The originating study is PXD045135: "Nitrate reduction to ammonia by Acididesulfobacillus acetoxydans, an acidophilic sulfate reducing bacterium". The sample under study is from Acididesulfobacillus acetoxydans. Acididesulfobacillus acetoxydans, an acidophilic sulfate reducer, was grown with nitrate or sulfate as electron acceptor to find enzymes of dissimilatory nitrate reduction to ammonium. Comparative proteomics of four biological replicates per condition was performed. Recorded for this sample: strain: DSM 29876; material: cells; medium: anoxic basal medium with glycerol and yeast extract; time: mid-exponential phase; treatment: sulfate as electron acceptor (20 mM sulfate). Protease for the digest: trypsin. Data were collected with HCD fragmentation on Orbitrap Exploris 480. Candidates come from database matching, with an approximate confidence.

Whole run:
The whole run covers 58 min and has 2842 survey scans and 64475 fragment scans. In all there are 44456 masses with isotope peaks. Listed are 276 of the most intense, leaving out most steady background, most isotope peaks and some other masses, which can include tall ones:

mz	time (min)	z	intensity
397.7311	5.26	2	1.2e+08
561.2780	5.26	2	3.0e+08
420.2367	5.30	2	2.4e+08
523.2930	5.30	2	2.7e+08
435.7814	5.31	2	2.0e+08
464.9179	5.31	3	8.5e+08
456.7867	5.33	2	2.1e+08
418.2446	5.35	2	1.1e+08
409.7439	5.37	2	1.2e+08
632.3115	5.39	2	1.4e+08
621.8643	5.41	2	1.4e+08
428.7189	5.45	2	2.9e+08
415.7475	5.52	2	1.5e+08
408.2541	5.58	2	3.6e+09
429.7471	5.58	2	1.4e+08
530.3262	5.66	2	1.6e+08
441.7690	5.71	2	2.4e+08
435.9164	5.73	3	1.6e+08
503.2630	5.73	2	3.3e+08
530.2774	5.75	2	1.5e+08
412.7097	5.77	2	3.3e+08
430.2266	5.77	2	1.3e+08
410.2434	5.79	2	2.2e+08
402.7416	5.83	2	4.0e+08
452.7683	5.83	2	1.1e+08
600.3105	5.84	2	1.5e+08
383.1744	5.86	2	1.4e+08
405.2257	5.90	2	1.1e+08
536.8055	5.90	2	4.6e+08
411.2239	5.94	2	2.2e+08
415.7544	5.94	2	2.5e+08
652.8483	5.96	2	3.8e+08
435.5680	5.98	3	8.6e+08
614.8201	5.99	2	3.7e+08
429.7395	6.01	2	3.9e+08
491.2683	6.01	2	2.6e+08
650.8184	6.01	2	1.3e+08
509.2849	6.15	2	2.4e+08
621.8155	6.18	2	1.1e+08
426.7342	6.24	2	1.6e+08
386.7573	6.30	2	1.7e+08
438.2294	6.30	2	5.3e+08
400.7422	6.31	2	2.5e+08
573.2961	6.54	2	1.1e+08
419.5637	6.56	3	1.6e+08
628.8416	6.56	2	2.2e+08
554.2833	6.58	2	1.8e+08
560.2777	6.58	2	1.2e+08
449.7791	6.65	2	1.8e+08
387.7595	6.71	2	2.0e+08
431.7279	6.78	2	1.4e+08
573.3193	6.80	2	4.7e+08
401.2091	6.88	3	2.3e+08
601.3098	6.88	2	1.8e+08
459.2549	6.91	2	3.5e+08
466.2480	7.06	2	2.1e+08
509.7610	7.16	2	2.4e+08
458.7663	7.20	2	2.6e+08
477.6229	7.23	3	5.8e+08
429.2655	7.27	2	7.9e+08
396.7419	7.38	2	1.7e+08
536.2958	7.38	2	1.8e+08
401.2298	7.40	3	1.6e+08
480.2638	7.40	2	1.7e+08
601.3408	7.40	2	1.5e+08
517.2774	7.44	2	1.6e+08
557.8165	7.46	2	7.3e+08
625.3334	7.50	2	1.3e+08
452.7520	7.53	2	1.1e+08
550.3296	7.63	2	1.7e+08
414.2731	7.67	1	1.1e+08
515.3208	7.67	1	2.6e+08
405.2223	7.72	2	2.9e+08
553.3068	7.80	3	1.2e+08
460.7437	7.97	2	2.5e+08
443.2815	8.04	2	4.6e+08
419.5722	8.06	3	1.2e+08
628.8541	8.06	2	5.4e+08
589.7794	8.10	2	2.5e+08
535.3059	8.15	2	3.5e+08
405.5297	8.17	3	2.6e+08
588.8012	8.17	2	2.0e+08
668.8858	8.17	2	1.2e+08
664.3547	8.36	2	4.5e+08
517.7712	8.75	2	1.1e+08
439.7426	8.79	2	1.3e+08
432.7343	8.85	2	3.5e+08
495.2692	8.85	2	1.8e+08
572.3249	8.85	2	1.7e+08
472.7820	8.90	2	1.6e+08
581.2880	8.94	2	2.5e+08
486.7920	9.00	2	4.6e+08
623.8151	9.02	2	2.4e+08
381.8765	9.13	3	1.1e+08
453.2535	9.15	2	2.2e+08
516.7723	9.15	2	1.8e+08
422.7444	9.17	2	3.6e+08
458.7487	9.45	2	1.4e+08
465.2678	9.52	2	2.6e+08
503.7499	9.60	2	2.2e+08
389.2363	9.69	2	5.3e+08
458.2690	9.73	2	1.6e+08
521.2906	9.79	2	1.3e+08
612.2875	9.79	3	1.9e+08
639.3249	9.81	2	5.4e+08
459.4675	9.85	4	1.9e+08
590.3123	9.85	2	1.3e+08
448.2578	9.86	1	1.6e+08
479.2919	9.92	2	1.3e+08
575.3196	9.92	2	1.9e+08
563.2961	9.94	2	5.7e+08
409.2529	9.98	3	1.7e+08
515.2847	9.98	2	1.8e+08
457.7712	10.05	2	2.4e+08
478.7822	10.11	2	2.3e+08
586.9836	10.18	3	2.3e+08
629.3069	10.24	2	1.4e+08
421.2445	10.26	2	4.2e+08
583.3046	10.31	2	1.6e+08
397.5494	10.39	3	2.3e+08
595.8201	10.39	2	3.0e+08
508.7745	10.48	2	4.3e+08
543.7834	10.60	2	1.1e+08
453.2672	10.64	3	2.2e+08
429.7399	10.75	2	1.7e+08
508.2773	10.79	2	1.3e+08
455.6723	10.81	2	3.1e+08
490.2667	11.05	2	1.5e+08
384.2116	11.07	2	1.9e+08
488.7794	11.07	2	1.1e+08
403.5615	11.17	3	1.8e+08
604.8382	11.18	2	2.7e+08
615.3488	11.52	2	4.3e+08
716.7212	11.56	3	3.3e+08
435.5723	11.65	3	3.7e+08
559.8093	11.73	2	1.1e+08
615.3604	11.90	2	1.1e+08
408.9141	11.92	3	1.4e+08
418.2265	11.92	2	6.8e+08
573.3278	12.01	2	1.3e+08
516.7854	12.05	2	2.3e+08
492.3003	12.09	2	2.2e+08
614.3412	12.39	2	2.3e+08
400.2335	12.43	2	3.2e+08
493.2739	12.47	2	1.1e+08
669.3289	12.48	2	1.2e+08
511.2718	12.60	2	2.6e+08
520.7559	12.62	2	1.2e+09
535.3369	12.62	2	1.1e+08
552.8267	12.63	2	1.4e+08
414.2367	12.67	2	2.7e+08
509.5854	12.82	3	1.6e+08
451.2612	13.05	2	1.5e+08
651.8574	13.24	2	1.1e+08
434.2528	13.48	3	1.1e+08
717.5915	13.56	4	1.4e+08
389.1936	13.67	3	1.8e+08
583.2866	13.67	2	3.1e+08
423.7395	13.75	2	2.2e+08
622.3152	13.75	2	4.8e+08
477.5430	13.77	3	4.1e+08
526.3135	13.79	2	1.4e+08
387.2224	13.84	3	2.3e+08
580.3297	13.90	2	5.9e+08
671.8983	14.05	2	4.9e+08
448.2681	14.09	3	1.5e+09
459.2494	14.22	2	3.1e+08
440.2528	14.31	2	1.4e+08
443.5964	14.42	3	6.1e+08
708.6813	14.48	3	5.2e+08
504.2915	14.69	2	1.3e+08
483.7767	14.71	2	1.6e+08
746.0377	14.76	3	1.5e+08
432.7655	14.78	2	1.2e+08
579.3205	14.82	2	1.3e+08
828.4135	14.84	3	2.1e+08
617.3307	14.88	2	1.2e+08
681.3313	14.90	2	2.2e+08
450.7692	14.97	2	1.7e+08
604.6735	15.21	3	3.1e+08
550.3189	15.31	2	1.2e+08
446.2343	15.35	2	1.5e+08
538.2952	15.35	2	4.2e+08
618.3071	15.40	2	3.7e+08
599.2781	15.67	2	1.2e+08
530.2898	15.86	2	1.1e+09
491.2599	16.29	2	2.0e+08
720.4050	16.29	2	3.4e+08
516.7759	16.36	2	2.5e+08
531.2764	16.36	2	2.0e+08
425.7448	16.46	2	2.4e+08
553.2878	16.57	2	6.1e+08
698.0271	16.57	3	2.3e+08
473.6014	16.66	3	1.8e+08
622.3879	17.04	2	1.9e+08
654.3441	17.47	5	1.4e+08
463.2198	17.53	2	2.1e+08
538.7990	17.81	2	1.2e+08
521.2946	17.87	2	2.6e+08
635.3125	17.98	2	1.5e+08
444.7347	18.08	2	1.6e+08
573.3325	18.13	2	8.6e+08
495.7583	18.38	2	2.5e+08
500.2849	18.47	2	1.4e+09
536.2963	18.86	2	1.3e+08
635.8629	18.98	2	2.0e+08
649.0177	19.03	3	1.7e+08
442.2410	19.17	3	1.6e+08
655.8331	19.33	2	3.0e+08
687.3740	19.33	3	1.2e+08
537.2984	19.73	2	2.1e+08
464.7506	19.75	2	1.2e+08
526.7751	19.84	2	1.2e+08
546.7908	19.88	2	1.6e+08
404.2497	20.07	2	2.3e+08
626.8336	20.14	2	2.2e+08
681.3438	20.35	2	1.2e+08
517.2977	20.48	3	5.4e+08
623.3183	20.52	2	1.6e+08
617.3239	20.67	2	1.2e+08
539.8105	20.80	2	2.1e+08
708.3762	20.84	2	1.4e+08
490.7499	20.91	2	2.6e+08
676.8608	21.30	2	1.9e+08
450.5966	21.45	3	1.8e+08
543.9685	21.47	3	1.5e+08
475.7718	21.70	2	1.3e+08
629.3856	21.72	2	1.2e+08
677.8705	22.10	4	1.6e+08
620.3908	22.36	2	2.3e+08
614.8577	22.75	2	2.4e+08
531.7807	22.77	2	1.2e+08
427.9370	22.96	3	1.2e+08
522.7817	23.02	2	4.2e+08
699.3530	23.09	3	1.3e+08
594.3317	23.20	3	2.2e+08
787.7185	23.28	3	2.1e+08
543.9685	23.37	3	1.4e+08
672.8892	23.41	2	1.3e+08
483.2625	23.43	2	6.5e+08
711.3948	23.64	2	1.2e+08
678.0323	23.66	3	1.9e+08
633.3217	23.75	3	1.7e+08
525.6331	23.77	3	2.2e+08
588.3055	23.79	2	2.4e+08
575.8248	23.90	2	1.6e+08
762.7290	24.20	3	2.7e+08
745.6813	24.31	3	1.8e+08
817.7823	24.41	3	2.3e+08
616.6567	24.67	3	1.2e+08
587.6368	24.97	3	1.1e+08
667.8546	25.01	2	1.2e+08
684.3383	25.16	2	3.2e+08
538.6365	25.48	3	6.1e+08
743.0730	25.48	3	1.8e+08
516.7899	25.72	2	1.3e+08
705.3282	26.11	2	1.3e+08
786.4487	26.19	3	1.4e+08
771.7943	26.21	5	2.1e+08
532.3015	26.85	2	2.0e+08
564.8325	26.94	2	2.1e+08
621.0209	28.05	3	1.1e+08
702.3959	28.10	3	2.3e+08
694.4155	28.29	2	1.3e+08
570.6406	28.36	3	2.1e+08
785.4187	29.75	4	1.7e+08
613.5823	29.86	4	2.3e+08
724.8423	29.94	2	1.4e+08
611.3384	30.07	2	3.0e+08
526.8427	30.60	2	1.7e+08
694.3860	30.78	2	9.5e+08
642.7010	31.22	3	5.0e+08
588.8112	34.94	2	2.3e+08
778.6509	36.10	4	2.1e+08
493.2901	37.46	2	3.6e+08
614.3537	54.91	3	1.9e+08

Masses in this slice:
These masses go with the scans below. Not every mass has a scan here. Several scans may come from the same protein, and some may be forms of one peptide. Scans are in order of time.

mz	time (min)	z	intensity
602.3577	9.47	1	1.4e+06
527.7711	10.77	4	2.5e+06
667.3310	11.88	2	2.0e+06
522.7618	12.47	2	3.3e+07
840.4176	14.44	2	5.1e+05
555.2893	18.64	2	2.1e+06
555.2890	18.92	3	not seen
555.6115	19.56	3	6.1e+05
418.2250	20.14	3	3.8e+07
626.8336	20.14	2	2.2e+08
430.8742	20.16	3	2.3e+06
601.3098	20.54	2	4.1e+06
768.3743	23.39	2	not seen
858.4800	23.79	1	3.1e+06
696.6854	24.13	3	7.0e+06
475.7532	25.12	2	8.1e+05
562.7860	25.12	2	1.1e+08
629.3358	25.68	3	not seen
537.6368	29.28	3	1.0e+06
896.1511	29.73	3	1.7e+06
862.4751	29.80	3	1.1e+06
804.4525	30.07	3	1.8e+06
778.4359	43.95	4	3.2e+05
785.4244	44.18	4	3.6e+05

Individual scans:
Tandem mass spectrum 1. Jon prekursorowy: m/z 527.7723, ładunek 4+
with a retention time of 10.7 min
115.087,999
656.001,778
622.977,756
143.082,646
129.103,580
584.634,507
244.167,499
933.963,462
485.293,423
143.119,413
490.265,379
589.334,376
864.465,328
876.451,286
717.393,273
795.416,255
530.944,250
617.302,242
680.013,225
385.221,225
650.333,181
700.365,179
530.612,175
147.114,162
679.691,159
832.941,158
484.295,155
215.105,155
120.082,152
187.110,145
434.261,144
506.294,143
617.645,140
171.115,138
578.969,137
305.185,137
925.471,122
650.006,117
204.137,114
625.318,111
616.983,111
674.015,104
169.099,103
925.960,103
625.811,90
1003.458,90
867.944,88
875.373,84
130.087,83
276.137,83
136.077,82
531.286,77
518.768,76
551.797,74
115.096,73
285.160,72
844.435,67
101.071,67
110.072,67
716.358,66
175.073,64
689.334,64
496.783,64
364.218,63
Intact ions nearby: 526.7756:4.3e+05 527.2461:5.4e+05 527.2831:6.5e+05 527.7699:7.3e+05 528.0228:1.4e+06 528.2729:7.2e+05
Peak labels: 147.114 y1 +K | 204.137 y2 +G | 305.185 y3 +T | 490.265 y5 +GQ | 589.334 y6 +V | 717.393 y7 +Q | 864.465 y8 +F | 496.783 y9^2+ +K | 832.941 y14^2+ | 876.451 y15^2+ +S | 584.634 y15^3+ | 933.963 y16^2+ +D | 622.977 y16^3+ | 656.001 y17^3+ +V | 143.082 b2 +AA | 129.103 y1-H2O | 130.087 y1-NH3 | 187.110 y2-NH3 | 700.365 y7-NH3 | 795.416 y13-H2O^2+ | 867.944 y15-NH3^2+ | 115.087 a2 | 143.119 internal AV-CO | 171.115 internal AV | 215.105 internal VD | 276.137 internal FQ | 285.160 internal QVG | 101.071 Q immonium | 120.082 F immonium
Best candidate: AAVDSGW[Oxidation]REQKFQVGQTGK - favoured

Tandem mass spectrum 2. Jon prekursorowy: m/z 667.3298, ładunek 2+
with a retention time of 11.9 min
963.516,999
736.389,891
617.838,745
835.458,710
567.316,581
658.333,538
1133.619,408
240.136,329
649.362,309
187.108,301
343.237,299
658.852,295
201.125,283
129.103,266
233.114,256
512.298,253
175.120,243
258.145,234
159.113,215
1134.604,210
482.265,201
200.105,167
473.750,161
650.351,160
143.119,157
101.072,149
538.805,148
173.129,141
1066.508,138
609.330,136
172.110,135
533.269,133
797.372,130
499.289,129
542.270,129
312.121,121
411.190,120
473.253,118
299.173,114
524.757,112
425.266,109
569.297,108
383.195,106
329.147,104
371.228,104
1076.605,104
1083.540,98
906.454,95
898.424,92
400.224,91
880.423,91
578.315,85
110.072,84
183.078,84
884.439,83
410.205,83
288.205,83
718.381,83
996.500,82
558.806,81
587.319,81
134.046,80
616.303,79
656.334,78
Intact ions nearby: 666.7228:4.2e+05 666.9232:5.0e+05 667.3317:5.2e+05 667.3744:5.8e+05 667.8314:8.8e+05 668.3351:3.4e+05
Peak labels: 134.046 y1 +D | 233.114 y2 +V | 906.454 y8 | 200.105 b2 +QA | 329.147 b3 +E | 183.078 b2-NH3 | 312.121 b3-NH3 | 410.205 b4-H2O | 411.190 b4-NH3 | 797.372 b7-NH3 | 898.424 b8-NH3 | 996.500 b9-H2O | 1083.540 b10-H2O | 542.270 b10-H2O^2+ | 101.072 a1 | 172.110 a2 | 658.333 prec-H2O^2+
Best candidate: QAEVEKETVSVD - favoured

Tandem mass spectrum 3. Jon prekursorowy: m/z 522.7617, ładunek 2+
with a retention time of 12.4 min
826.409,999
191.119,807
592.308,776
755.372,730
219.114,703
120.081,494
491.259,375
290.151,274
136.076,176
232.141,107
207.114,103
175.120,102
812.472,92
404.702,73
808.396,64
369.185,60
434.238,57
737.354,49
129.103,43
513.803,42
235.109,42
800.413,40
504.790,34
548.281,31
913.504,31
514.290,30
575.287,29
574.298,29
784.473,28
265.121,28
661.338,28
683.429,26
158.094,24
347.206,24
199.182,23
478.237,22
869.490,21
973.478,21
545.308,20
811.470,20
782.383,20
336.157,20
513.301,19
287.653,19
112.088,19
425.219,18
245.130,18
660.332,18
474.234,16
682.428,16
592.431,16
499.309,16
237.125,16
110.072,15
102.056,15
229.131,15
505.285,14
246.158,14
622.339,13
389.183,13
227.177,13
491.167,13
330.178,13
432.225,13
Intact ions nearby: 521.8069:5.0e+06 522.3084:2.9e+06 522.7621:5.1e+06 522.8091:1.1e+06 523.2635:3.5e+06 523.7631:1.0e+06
Peak labels: 175.120 y1 +R | 246.158 y2 +A | 347.206 y3 +T | 434.238 y4 +S | 491.259 y5 +G | 592.308 y6 +T | 755.372 y7 +Y | 826.409 y8 +A | 973.478 y9 +F | 219.114 b2 +AF | 290.151 b3 +A | 158.094 y1-NH3 | 229.131 y2-NH3 | 330.178 y3-NH3 | 474.234 y5-NH3 | 237.125 y5-H2O^2+ | 574.298 y6-H2O | 575.287 y6-NH3 | 287.653 y6-H2O^2+ | 737.354 y7-H2O | 369.185 y7-H2O^2+ | 808.396 y8-H2O | 404.702 y8-H2O^2+ | 478.237 y9-H2O^2+ | 191.119 a2 | 207.114 internal AY-CO | 235.109 internal AY | 265.121 internal YT | 336.157 internal AYT | 112.088 R-NH3 immonium | 120.081 F immonium | 136.076 Y immonium
Best candidate: AFAYTGSTAR - secure

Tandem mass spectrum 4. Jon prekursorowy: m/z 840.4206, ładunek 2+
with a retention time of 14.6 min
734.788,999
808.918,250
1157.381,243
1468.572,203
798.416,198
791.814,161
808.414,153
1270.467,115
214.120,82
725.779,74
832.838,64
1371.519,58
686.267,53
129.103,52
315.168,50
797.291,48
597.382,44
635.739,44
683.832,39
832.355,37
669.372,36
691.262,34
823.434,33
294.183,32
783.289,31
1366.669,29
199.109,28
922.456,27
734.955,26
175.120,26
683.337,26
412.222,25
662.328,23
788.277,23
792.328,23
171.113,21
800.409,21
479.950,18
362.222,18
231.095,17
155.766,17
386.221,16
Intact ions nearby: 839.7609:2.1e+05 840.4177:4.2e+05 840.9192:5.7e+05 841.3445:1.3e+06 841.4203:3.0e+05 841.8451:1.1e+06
Peak labels: 175.120 y1 +R | 662.328 y7 | 922.456 y9 +LM[Oxidation] | 683.337 y13^2+ | 315.168 b3 +KGE | 412.222 b4 +P | 386.221 y4-H2O | 808.414 prec-CH4SO^2+ | 683.832 y13^2+ M+1 | 808.918 prec-CH4SO^2+ M+1
Best candidate: KGEPQAFLM[Oxidation]GNSATGR - probable

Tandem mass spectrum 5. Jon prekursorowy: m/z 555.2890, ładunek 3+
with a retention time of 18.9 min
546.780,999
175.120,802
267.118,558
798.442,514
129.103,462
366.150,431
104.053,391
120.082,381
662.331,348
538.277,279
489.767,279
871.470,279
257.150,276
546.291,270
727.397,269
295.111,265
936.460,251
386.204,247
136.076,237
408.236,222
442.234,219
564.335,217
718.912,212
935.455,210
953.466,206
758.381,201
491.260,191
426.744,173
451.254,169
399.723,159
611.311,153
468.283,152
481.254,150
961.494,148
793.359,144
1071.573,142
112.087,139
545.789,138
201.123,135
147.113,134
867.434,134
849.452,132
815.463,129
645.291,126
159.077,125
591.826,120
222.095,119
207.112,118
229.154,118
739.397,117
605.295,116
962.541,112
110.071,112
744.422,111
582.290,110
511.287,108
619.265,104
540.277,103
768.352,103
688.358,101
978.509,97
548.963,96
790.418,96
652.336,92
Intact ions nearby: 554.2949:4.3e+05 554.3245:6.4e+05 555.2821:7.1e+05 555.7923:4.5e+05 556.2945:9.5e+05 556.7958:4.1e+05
Peak labels: 175.120 y1 +R | 491.260 y5 | 605.295 y6 +N | 662.331 y7 +G | 793.359 y8 +M | 768.352 y15^2+ | 540.277 b5 | 611.311 b6 +A | 758.381 b7 +F | 871.470 b8 +L | 645.291 y7-NH3 | 104.053 M immonium | 112.087 R-NH3 immonium | 120.082 F immonium
Best candidate: KGEPQAFLMGNSATGR - probable

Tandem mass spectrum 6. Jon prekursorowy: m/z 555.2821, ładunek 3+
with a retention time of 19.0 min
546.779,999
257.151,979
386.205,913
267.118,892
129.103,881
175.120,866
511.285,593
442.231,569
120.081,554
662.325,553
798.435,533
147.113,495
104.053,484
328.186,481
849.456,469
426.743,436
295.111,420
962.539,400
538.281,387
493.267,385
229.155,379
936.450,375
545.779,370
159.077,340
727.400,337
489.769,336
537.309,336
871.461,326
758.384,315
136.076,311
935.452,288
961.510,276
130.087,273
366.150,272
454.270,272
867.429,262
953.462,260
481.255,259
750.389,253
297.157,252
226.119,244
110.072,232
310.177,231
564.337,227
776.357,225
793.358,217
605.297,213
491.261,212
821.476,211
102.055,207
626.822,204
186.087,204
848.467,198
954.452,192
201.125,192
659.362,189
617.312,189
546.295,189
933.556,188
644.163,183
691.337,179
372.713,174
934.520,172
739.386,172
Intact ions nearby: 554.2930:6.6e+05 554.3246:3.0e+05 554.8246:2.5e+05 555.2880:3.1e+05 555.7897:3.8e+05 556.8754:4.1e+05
Same precursor as scan 5 and at about the same time. Recurring here: that scan's b7, b8, y1, y5, y6, y7 and y8.
Peak labels: 175.120 y1 +R | 491.261 y5 | 605.297 y6 +N | 662.325 y7 +G | 793.358 y8 +M | 758.384 b7 | 871.461 b8 +L | 297.157 b3-H2O | 102.055 E immonium | 104.053 M immonium | 120.081 F immonium
Best candidate: KGEPQAFLMGNSATGR - probable

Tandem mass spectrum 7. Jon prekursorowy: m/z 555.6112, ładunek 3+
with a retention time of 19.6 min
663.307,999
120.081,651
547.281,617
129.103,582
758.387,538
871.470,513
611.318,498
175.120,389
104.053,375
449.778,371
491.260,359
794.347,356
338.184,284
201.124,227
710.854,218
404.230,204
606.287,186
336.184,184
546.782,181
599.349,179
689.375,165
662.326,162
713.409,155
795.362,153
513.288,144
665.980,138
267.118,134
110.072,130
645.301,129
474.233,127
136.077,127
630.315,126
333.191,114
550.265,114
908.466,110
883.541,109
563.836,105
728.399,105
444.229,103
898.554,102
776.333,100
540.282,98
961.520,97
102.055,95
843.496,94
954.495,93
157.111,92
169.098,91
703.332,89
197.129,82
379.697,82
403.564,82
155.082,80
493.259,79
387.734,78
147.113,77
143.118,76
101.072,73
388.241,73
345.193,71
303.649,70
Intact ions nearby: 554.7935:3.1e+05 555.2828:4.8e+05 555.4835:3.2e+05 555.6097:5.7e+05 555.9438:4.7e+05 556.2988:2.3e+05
Against scan 5, this peptide measures about 0.97 Da heavier. The peaks in common include that scan's b5, b6, b7, b8, y1 and y5. Moved by the same mass: scan 5's y7 to 663.307.
Peak labels: 175.120 y1 +R | 333.191 y3 +TG | 404.230 y4 +A | 491.260 y5 +S | 606.287 y6 +N[Deamidated] | 303.649 y6^2+ | 663.307 y7 +G | 794.347 y8 +M | 540.282 b5 | 611.318 b6 +A | 758.387 b7 +F | 379.697 b7^2+ | 871.470 b8 +L | 157.111 y1-H2O | 474.233 y5-NH3 | 645.301 y7-H2O | 776.333 y8-H2O | 169.098 b2-NH3 | 444.229 internal PQAF | 101.072 Q immonium | 102.055 E immonium | 104.053 M immonium | 120.081 F immonium
Best candidate: KGEPQAFLMGN[Deamidated]SATGR - secure

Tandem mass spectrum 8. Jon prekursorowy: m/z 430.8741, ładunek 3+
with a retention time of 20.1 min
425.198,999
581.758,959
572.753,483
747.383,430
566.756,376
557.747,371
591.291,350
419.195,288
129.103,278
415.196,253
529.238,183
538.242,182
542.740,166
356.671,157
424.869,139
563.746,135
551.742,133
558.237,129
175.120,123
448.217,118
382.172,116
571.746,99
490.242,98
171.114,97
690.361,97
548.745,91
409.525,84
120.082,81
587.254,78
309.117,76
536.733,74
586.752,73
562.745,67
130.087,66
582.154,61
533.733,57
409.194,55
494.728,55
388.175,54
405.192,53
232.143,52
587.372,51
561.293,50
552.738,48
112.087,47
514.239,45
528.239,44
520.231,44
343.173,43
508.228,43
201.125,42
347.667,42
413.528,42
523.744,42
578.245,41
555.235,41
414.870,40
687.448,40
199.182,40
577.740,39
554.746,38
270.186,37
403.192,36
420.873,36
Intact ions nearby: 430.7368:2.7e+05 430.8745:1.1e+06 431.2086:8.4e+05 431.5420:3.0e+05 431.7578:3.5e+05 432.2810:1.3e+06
Peak labels: 175.120 y1 +R | 232.143 y2 +G | 448.217 y4 +SE | 494.728 y8^2+ | 538.242 y9^2+ +S | 581.758 y10^2+ +S | 388.175 y10^3+ | 309.117 b5^2+ | 343.173 y3-H2O | 529.238 y9-H2O^2+ | 572.753 y10-H2O^2+ | 424.869 prec-H2O^3+ | 425.198 prec-NH3^3+ | 201.125 internal LS | 112.087 R-NH3 immonium | 120.082 F immonium
Best candidate: KSSFELLSEGR plus a calcium ion in place of two protons (+37.947 Da), site not determined - probable

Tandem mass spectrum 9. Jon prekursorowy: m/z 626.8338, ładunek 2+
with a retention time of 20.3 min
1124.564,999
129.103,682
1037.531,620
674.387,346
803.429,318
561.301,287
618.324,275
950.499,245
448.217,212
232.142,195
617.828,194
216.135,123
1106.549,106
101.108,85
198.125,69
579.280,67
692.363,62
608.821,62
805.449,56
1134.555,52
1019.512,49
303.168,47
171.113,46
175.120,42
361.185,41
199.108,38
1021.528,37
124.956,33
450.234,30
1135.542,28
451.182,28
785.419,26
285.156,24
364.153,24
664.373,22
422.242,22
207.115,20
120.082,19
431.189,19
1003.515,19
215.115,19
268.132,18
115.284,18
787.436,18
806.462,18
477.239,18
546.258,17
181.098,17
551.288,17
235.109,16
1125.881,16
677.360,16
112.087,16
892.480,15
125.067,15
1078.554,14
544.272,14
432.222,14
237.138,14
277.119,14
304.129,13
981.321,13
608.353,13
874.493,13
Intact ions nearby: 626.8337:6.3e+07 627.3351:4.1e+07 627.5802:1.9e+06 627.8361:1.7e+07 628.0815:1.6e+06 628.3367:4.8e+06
Compared with scan 8, the neutral mass is about 37.95 Da lighter. Shared peaks include scan 8's y1, y2 and y4.
Peak labels: 175.120 y1 +R | 232.142 y2 +G | 361.185 y3 +E | 448.217 y4 +S | 561.301 y5 +L | 674.387 y6 +L | 803.429 y7 +E | 950.499 y8 +F | 1037.531 y9 +S | 1124.564 y10 +S | 216.135 b2 +KS | 303.168 b3 +S | 450.234 b4 +F | 579.280 b5 +E | 692.363 b6 +L | 805.449 b7 +L | 892.480 b8 +S | 1021.528 b9 +E | 1078.554 b10 +G | 215.115 y2-NH3 | 431.189 y4-NH3 | 544.272 y5-NH3 | 785.419 y7-H2O | 1019.512 y9-H2O | 1106.549 y10-H2O | 198.125 b2-H2O | 199.108 b2-NH3 | 285.156 b3-H2O | 432.222 b4-H2O | 787.436 b7-H2O | 1003.515 b9-H2O | 101.108 a1 | 422.242 a4 | 551.288 a5 | 664.373 a6 | 617.828 prec-H2O^2+ | 618.324 prec-NH3^2+ | 207.115 internal SF-CO | 235.109 internal SF | 277.119 internal FE | 364.153 internal SFE | 451.182 internal SSFE | 477.239 internal SFEL | 112.087 R-NH3 immonium | 120.082 F immonium
Best candidate: KSSFELLSEGR - secure

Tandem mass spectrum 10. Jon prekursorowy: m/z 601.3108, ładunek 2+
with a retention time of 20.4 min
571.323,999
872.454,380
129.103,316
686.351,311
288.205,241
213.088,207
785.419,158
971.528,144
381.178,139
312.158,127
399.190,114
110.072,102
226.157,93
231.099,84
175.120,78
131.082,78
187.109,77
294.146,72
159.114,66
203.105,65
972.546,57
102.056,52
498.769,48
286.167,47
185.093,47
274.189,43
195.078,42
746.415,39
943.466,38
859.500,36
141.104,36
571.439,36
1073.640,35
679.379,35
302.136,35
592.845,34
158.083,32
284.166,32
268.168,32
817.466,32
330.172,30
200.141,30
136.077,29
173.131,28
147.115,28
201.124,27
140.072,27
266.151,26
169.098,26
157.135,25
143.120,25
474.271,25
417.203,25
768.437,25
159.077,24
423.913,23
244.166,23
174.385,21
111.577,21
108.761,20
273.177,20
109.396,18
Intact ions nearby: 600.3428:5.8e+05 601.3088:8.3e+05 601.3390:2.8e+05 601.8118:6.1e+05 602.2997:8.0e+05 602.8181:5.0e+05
Peak labels: 175.120 y1 +R | 288.205 y2 +L | 474.271 y4 +AD | 571.323 y5 +P | 286.167 y5^2+ | 686.351 y6 +D | 785.419 y7 +V | 872.454 y8 +S | 971.528 y9 +V | 231.099 b2 +ET | 330.172 b3 +V | 417.203 b4 +S | 213.088 b2-H2O | 312.158 b3-H2O | 399.190 b4-H2O | 102.056 a1 | 203.105 a2 | 141.104 internal PA-CO | 159.114 internal VS-CO | 169.098 internal PA | 173.131 internal TV-CO | 187.109 internal VS | 201.124 internal TV | 302.136 internal SVD
Best candidate: ETVSVDPADLR - secure

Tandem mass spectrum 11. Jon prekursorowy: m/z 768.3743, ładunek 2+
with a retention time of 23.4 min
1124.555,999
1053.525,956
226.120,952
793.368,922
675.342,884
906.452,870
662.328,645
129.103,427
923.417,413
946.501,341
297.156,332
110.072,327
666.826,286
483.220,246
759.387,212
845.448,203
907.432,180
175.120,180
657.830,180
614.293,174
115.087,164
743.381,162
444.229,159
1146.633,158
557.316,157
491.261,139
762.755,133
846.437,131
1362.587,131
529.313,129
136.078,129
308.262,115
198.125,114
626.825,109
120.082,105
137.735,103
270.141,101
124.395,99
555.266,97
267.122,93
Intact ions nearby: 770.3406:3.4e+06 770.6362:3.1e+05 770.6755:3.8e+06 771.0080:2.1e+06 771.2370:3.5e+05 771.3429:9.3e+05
Against scan 6, this peptide measures about 128.09 Da lighter. Recurring here: scan 6's y1, y5, y7 and y8. Moved by the same mass: that scan's b8 to 743.381 (b7 here).
Peak labels: 175.120 y1 +R | 491.261 y5 | 662.328 y7 +GN | 793.368 y8 +M | 906.452 y9 +L | 1053.525 y10 +F | 1124.555 y11 +A | 675.342 y13^2+ +PQ | 483.220 b5 | 743.381 b7 +FL | 666.826 y13-NH3^2+ | 198.125 internal PQ-CO | 226.120 internal PQ | 297.156 internal PQA | 444.229 internal PQAF | 557.316 internal PQAFL | 120.082 F immonium
Best candidate: GEPQAFLMGNSATGR - secure

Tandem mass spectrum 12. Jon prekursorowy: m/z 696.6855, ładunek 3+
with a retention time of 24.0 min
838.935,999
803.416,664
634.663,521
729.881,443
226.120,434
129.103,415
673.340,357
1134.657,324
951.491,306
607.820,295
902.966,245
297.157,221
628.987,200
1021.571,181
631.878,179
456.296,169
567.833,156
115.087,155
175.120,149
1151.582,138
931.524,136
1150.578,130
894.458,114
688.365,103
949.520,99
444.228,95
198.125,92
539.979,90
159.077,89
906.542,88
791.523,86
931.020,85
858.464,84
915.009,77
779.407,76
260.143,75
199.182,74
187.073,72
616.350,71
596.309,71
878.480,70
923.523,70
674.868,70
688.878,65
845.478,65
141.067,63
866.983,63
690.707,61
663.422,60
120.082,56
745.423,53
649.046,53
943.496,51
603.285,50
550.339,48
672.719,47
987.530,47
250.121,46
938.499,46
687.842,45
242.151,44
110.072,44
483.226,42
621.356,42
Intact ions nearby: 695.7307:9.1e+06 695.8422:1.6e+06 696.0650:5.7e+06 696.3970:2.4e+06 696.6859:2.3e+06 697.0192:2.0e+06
Compared with scan 11, the neutral mass is about 552.30 Da heavier. Shared peaks include that scan's b5 and y1. Shifted by that mass, divided by the ion's charge: scan 11's y13^2+ to 951.491 (y18^2+ here).
Peak labels: 175.120 y1 +R | 456.296 y4 +LAP | 607.820 y12^2+ | 673.340 y13^2+ +M | 729.881 y14^2+ +L | 803.416 y15^2+ +F | 838.935 y16^2+ +A | 902.966 y17^2+ +Q | 951.491 y18^2+ +P | 634.663 y18^3+ | 187.073 b2 +GE | 483.226 b5 +PQA | 894.458 y17-NH3^2+ | 159.077 a2 | 198.125 internal PQ-CO | 226.120 internal PQ | 297.157 internal PQA | 444.228 internal PQAF | 120.082 F immonium
Best candidate: GEPQAFLMGNSATGRDLAPR - probable
Likely co-fragmented peptide: MKLDDKLYLVR (2+, m/z 697.40): 260.143 b2 | 550.339 y4 | 603.285 b5 | 663.422 y5 | 791.523 y6 | 906.542 y7 | 1021.571 y8 | 1134.657 y9

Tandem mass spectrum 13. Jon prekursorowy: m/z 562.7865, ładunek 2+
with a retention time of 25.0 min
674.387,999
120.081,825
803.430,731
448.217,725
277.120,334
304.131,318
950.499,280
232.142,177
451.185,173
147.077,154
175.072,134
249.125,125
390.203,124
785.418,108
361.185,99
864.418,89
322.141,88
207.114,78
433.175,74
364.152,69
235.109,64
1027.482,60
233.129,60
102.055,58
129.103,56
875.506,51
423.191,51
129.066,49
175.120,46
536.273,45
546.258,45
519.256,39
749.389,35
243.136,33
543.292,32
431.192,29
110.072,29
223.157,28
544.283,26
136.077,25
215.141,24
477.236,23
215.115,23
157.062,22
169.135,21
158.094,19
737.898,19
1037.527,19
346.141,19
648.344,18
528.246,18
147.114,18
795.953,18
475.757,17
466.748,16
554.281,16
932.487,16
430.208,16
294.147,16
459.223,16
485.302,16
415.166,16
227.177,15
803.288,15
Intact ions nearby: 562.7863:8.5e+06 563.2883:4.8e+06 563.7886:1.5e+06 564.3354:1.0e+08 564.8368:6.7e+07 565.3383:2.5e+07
Relative to scan 9, the neutral mass is about 128.09 Da lighter. Shared peaks include scan 9's y1, y2, y3, y4, y6, y7, y8 and y9. Moved by the same mass: scan 9's b3 to 175.072 (b2 here), b4 to 322.141 (b3 here), b5 to 451.185 (b4 here).
Peak labels: 175.120 y1 +R | 232.142 y2 +G | 361.185 y3 +E | 448.217 y4 +S | 674.387 y6 +LL | 803.430 y7 +E | 950.499 y8 +F | 475.757 y8^2+ | 1037.527 y9 +S | 175.072 b2 +SS | 322.141 b3 +F | 451.185 b4 +E | 158.094 y1-NH3 | 215.115 y2-NH3 | 430.208 y4-H2O | 431.192 y4-NH3 | 543.292 y5-H2O | 785.418 y7-H2O | 932.487 y8-H2O | 466.748 y8-H2O^2+ | 157.062 b2-H2O | 304.131 b3-H2O | 433.175 b4-H2O | 546.258 b5-H2O | 147.077 a2 | 294.147 a3 | 423.191 a4 | 207.114 internal SF-CO | 215.141 internal EL-CO | 227.177 internal LL | 235.109 internal SF | 243.136 internal EL | 249.125 internal FE-CO | 277.120 internal FE | 346.141 internal SFE-H2O | 364.152 internal SFE | 390.203 internal FEL | 477.236 internal SFEL | 102.055 E immonium | 120.081 F immonium
Best candidate: SSFELLSEGR - secure

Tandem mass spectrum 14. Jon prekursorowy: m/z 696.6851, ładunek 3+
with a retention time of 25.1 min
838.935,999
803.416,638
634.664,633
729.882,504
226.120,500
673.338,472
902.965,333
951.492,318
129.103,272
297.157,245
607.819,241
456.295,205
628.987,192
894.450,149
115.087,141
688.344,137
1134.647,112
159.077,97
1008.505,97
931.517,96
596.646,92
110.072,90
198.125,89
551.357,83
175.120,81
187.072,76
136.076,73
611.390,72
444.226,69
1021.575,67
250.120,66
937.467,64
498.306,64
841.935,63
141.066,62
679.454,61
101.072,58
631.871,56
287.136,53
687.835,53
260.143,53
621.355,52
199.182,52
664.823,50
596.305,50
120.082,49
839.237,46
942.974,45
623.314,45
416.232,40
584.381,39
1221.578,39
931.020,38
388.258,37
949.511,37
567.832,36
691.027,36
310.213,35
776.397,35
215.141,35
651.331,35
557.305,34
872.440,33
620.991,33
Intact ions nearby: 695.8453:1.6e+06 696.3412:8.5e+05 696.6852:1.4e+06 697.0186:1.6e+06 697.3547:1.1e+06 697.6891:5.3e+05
The same precursor as scan 12. The peaks in common include that scan's y12^2+, y13^2+, y14^2+, y15^2+, y16^2+, y17^2+, y18^2+ and y18^3+.
Peak labels: 175.120 y1 +R | 456.295 y4 +LAP | 607.819 y12^2+ | 673.338 y13^2+ +M | 729.882 y14^2+ +L | 803.416 y15^2+ +F | 838.935 y16^2+ +A | 902.965 y17^2+ +Q | 951.492 y18^2+ +P | 634.664 y18^3+ | 187.072 b2 +GE | 664.823 y13-NH3^2+ | 894.450 y17-NH3^2+ | 942.974 y18-NH3^2+ | 159.077 a2 | 198.125 internal PQ-CO | 226.120 internal PQ | 297.157 internal PQA | 444.226 internal PQAF | 101.072 Q immonium | 120.082 F immonium
Best candidate: GEPQAFLMGNSATGRDLAPR - probable
Likely co-fragmented peptide: TGGAVATAFDQIDK (2+, m/z 697.36): 287.136 b4 | 776.397 b9 | 937.467 y8 | 1008.505 y9

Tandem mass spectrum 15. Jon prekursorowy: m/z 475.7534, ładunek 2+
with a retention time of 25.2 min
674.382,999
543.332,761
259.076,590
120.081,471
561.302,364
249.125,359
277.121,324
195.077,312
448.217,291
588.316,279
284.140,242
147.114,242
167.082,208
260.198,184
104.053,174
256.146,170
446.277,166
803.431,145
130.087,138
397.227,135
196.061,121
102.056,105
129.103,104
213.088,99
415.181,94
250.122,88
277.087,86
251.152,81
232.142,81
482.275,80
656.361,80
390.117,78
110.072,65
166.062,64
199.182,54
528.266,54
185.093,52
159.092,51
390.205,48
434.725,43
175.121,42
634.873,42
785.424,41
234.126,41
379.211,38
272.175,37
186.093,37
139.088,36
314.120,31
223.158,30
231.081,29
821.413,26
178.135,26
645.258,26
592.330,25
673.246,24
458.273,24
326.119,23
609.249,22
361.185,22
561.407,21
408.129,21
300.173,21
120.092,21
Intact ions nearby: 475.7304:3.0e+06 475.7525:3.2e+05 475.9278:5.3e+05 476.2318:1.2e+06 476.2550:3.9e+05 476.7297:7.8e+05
Compared with scan 13, this peptide measures about 174.07 Da lighter. The two peak together, so the shorter may have broken off the longer in the ion source. The peaks in common include scan 13's y1, y2, y3, y4, y6 and y7. Moved by the same mass: scan 13's b4 to 277.121 (b2 here).
Peak labels: 175.121 y1 +R | 232.142 y2 +G | 361.185 y3 +E | 448.217 y4 +S | 561.302 y5 +L | 674.382 y6 +L | 803.431 y7 +E | 277.121 b2 +FE | 390.205 b3 +L | 785.424 y7-H2O | 249.125 a2 | 102.056 E immonium | 120.081 F immonium
Best candidate: FELLSEGR - secure

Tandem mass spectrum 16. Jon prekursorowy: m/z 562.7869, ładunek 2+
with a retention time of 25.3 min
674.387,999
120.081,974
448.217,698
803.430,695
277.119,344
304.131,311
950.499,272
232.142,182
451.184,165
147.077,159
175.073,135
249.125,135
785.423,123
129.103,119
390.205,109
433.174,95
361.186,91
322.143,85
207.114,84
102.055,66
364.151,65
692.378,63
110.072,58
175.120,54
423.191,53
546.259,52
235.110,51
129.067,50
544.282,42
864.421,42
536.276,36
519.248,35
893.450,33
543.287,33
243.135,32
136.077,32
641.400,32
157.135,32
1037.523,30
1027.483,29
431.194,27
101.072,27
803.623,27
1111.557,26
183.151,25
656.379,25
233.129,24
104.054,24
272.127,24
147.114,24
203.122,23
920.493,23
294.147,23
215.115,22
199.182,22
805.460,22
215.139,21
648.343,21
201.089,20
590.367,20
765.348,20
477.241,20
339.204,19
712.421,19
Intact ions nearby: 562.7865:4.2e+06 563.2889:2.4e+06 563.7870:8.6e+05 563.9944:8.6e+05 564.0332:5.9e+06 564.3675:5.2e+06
The same precursor as scan 13 and at about the same time. The peaks in common include scan 13's y1, y2, y3, y4, y6, y7, y8 and y9.
Peak labels: 175.120 y1 +R | 232.142 y2 +G | 361.186 y3 +E | 448.217 y4 +S | 674.387 y6 +LL | 803.430 y7 +E | 950.499 y8 +F | 1037.523 y9 +S | 175.073 b2 +SS | 322.143 b3 +F | 451.184 b4 +E | 215.115 y2-NH3 | 431.194 y4-NH3 | 543.287 y5-H2O | 656.379 y6-H2O | 785.423 y7-H2O | 304.131 b3-H2O | 433.174 b4-H2O | 546.259 b5-H2O | 147.077 a2 | 294.147 a3 | 423.191 a4 | 207.114 internal SF-CO | 215.139 internal EL-CO | 235.110 internal SF | 243.135 internal EL | 249.125 internal FE-CO | 277.119 internal FE | 364.151 internal SFE | 390.205 internal FEL | 477.241 internal SFEL | 102.055 E immonium | 120.081 F immonium
Best candidate: SSFELLSEGR - secure
Likely co-fragmented peptide: IKKEAAIAEAIAFKETEMQK (4+, m/z 563.06): 147.114 y1 | 641.400 b6 | 765.348 y6 | 893.450 y7 | 1111.557 y9

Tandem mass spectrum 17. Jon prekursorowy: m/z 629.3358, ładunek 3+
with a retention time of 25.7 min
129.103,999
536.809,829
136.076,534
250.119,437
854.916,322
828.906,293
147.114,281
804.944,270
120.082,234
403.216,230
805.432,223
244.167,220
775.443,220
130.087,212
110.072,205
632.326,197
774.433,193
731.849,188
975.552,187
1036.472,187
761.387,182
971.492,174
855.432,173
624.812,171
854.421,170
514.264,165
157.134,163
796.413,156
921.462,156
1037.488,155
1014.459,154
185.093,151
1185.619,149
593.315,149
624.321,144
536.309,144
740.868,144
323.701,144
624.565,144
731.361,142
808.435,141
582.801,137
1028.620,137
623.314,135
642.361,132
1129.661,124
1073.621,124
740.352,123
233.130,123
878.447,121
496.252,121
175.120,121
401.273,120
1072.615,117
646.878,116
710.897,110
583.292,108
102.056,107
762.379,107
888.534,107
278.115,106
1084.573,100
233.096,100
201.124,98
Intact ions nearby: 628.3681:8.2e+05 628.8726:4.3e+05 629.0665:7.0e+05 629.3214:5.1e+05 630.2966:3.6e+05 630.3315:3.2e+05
Peak labels: 147.114 y1 +K | 1028.620 y9 | 1129.661 y10 +T | 646.878 y11^2+ +Y | 710.897 y13^2+ +GA | 804.944 y15^2+ +ST | 278.115 b2 +NY | 129.103 y1-H2O | 130.087 y1-NH3 | 796.413 y15-NH3^2+ | 250.119 a2 | 136.076 Y immonium
Best candidate: NYSTGAYTSALNQVIRK - probable

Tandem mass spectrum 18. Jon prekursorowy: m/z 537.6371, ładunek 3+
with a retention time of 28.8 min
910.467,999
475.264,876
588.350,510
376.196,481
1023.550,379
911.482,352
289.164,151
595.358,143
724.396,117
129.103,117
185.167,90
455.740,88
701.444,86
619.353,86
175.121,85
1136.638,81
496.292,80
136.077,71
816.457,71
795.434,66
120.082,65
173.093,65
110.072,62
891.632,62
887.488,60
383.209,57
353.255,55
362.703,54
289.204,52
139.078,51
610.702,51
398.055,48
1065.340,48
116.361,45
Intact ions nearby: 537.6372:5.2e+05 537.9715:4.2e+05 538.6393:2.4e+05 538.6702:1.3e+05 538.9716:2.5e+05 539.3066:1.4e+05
Peak labels: 175.121 y1 +R | 289.164 y3 +GG | 376.196 y4 +S | 475.264 y5 +V | 588.350 y6 +I | 701.444 y7 +I | 816.457 y8 +D | 887.488 y9 +A | 383.209 b3 +RPE | 496.292 b4 +L | 595.358 b5 +V | 724.396 b6 +E | 362.703 b6^2+ | 795.434 b7 +A | 910.467 b8 +D | 455.740 b8^2+ | 1023.550 b9 +I | 1136.638 b10 +I
Best candidate: RPELVEADIIVSGGR - secure

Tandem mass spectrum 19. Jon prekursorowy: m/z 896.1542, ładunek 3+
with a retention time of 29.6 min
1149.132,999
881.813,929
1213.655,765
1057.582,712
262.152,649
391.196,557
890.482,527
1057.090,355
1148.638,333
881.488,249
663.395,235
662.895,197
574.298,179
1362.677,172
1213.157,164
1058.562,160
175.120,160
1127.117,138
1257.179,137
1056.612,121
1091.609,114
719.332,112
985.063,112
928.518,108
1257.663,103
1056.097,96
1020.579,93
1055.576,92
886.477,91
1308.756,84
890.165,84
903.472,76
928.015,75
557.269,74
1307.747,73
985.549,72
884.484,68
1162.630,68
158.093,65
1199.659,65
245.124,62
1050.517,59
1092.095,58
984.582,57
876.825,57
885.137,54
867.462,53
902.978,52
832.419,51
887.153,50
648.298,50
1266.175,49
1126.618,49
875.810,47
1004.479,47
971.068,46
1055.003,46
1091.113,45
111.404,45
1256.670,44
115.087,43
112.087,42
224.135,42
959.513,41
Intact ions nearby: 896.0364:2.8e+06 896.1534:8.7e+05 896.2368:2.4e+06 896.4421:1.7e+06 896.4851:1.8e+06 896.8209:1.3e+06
Peak labels: 175.120 y1 +R | 262.152 y2 +S | 391.196 y3 +E | 648.298 y6 +AAD | 719.332 y7 +A | 832.419 y8 +I | 903.472 y9 +A | 1050.517 y10 +F | 1362.677 y13 +PNT | 1057.090 y20^2+ | 574.298 b6 | 1055.576 b11 | 662.895 b13^2+ +IR | 928.015 b18^2+ | 1091.113 b22^2+ | 1148.638 b23^2+ +D | 1213.157 b24^2+ +E | 1256.670 b25^2+ +S | 158.093 y1-NH3 | 245.124 y2-NH3 | 1126.618 y21-NH3^2+ | 557.269 b6-NH3 | 1307.747 b13-NH3 | 890.165 prec-H2O^3+ | 890.482 prec-NH3^3+ | 112.087 R-NH3 immonium | 663.395 b13^2+ M+1 | 928.518 b18^2+ M+1 | 1091.609 b22^2+ M+1 | 1308.756 b13-NH3 M+1
Best candidate: TGSTARPVLATIRPNTFAIAAADESR - probable

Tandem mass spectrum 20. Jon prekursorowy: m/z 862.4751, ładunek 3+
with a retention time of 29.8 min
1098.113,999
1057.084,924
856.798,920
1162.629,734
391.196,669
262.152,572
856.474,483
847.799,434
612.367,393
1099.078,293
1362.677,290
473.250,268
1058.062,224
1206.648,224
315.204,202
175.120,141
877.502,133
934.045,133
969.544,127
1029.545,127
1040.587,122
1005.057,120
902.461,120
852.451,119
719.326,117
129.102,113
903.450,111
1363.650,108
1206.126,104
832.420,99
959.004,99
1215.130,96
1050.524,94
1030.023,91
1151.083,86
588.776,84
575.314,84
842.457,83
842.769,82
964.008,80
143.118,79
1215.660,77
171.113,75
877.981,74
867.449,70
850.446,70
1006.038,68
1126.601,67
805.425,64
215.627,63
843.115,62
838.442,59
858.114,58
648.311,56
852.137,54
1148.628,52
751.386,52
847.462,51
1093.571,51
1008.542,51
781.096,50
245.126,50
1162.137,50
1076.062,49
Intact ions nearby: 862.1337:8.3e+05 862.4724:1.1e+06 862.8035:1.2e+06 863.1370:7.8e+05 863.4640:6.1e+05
Compared with scan 19, this peptide measures about 101.04 Da lighter. Recurring here: that scan's y1, y2, y3, y7, y8, y10, y13 and y20^2+. Moved by the same mass, divided by the ion's charge: that scan's b6 to 473.250 (b5 here), b13^2+ to 612.367 (b12^2+ here), b18^2+ to 877.502 (b17^2+ here), b22^2+ to 1040.587 (b21^2+ here), b23^2+ to 1098.113 (b22^2+ here).
Peak labels: 175.120 y1 +R | 262.152 y2 +S | 391.196 y3 +E | 719.326 y7 | 832.420 y8 +I | 903.450 y9 +A | 1050.524 y10 +F | 1362.677 y13 +PNT | 902.461 y17^2+ | 959.004 y18^2+ +L | 1008.542 y19^2+ +V | 1057.084 y20^2+ +P | 473.250 b5 | 612.367 b12^2+ | 877.502 b17^2+ | 934.045 b18^2+ +I | 969.544 b19^2+ +A | 1005.057 b20^2+ +A | 1040.587 b21^2+ +A | 1098.113 b22^2+ +D | 1162.629 b23^2+ +E | 1206.126 b24^2+ +S | 245.126 y2-NH3 | 751.386 y14-NH3^2+ | 1126.601 y21-NH3^2+ | 1162.137 y22-NH3^2+ | 856.474 prec-H2O^3+ | 856.798 prec-NH3^3+
Best candidate: GSTARPVLATIRPNTFAIAAADESR - secure

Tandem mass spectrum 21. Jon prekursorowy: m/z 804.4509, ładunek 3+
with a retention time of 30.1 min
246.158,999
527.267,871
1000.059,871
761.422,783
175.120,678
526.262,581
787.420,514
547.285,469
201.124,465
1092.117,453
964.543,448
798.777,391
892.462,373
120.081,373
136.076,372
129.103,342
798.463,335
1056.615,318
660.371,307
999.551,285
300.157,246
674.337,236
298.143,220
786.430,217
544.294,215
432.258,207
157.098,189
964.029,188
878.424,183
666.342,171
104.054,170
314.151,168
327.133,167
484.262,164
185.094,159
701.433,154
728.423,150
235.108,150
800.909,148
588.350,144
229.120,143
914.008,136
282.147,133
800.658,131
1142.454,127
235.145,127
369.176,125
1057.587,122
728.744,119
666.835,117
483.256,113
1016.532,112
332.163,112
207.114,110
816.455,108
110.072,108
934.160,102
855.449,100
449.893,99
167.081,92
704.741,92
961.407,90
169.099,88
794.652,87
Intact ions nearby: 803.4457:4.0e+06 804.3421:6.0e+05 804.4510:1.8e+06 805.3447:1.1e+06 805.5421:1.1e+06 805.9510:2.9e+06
Peak labels: none
Best candidate: unknown

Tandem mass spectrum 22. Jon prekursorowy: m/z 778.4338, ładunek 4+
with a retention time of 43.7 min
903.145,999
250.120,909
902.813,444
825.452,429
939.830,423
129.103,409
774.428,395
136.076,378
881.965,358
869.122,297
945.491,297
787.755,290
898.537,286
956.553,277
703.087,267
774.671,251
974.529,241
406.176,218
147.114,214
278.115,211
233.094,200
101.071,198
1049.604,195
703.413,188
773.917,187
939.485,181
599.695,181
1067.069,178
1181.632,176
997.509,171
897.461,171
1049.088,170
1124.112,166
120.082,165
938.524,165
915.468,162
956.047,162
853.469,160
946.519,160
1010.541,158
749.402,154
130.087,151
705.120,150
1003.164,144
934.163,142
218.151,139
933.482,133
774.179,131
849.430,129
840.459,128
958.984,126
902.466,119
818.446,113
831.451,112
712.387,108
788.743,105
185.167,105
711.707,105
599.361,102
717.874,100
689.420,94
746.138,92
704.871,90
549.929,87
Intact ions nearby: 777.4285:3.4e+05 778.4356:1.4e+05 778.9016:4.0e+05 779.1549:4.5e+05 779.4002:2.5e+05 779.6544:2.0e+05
Peak labels: 147.114 y1 +K | 689.420 y7 | 818.446 y8 +E | 898.537 y17^2+ | 599.361 y17^3+ | 956.047 y18^2+ +D | 1049.088 y20^2+ +SV | 129.103 y1-H2O | 130.087 y1-NH3 | 101.071 a1 | 773.917 prec-H2O^4+ | 774.179 prec-NH3^4+ | 599.695 y17^3+ M+1 | 774.428 prec-NH3^4+ M+1 | 956.553 y18^2+ M+1
Best candidate: QAEVEKETVSVDPADLRAIIKEVALATSK - uncertain

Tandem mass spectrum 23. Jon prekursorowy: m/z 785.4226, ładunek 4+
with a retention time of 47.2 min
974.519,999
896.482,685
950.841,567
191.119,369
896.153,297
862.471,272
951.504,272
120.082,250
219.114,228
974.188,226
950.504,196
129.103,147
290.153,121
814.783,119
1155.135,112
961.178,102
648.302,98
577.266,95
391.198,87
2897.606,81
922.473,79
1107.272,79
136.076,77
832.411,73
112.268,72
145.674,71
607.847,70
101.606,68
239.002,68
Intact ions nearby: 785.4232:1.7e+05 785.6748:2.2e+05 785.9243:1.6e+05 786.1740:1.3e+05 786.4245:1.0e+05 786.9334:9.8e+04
Relative to scan 19, this peptide measures about 452.22 Da heavier. Recurring here: that scan's y3, y6 and y8.
Peak labels: 391.198 y3 +ESR | 577.266 y5 +AD | 648.302 y6 +A | 832.411 y8 +IA | 862.471 y25^3+ | 896.153 y26^3+ +T | 950.504 y27^3+ +Y | 974.188 y28^3+ +A | 219.114 b2 +AF | 290.153 b3 +A | 191.119 a2 | 120.082 F immonium | 136.076 Y immonium | 896.482 y26^3+ M+1 | 950.841 y27^3+ M+1
Best candidate: AFAYTGSTARPVLATIRPNTFAIAAADESR - probable

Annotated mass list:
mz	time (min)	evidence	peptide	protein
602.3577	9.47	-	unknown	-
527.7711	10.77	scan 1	AAVDSGW[Oxidation]REQKFQVGQTGK (uncertain)	Electron transfer flavoprotein subunit alpha (A0A8S0WVS4), if the peptide is right
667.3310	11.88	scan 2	QAEVEKETVSVD (uncertain)	Electron transfer flavoprotein subunit alpha (A0A8S0WVS4), if the peptide is right
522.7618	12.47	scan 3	AFAYTGSTAR	Electron transfer flavoprotein subunit alpha (A0A8S0WVS4)
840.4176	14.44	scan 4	KGEPQAFLM[Oxidation]GNSATGR	Electron transfer flavoprotein subunit alpha (A0A8S0WVS4)
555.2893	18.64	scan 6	KGEPQAFLMGNSATGR	Electron transfer flavoprotein subunit alpha (A0A8S0WVS4)
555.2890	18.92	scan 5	KGEPQAFLMGNSATGR	Electron transfer flavoprotein subunit alpha (A0A8S0WVS4)
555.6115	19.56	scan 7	KGEPQAFLMGN[Deamidated]SATGR	Electron transfer flavoprotein subunit alpha (A0A8S0WVS4)
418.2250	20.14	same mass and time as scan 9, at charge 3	KSSFELLSEGR	Electron transfer flavoprotein subunit alpha (A0A8S0WVS4)
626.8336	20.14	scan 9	KSSFELLSEGR	Electron transfer flavoprotein subunit alpha (A0A8S0WVS4)
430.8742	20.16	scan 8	KSSFELLSEGR with a calcium ion in place of two protons (+37.947 Da) (unlocalised)	Electron transfer flavoprotein subunit alpha (A0A8S0WVS4)
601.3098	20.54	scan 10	ETVSVDPADLR	Electron transfer flavoprotein subunit alpha (A0A8S0WVS4)
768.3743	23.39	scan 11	GEPQAFLMGNSATGR	Electron transfer flavoprotein subunit alpha (A0A8S0WVS4)
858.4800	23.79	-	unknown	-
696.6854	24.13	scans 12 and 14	GEPQAFLMGNSATGRDLAPR	Electron transfer flavoprotein subunit alpha (A0A8S0WVS4)
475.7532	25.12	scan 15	FELLSEGR	Electron transfer flavoprotein subunit alpha (A0A8S0WVS4)
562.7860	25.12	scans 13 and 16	SSFELLSEGR	Electron transfer flavoprotein subunit alpha (A0A8S0WVS4)
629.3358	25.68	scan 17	NYSTGAYTSALNQVIRK	Electron transfer flavoprotein subunit alpha (A0A8S0WVS4)
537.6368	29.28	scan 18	RPELVEADIIVSGGR	Electron transfer flavoprotein subunit alpha (A0A8S0WVS4)
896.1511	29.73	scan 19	TGSTARPVLATIRPNTFAIAAADESR	Electron transfer flavoprotein subunit alpha (A0A8S0WVS4)
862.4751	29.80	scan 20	GSTARPVLATIRPNTFAIAAADESR	Electron transfer flavoprotein subunit alpha (A0A8S0WVS4)
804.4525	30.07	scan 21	unknown	-
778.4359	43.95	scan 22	QAEVEKETVSVDPADLRAIIKEVALATSK (uncertain)	Electron transfer flavoprotein subunit alpha (A0A8S0WVS4), if the peptide is right
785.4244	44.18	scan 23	AFAYTGSTARPVLATIRPNTFAIAAADESR	Electron transfer flavoprotein subunit alpha (A0A8S0WVS4)

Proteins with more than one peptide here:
- Scans 3, 4, 5, 6, 7, 8, 9, 10, 11, 12, 13, 14, 15, 16, 17, 18, 19, 20 and 23: 13 peptides of Electron transfer flavoprotein subunit alpha (DEACI_0460, A0A8S0WVS4). These scans cover residues 18-28, 72-108, 143-172, 179-189 and 202-216 of its 329 residues. Scans 1, 2 and 22 may belong here too.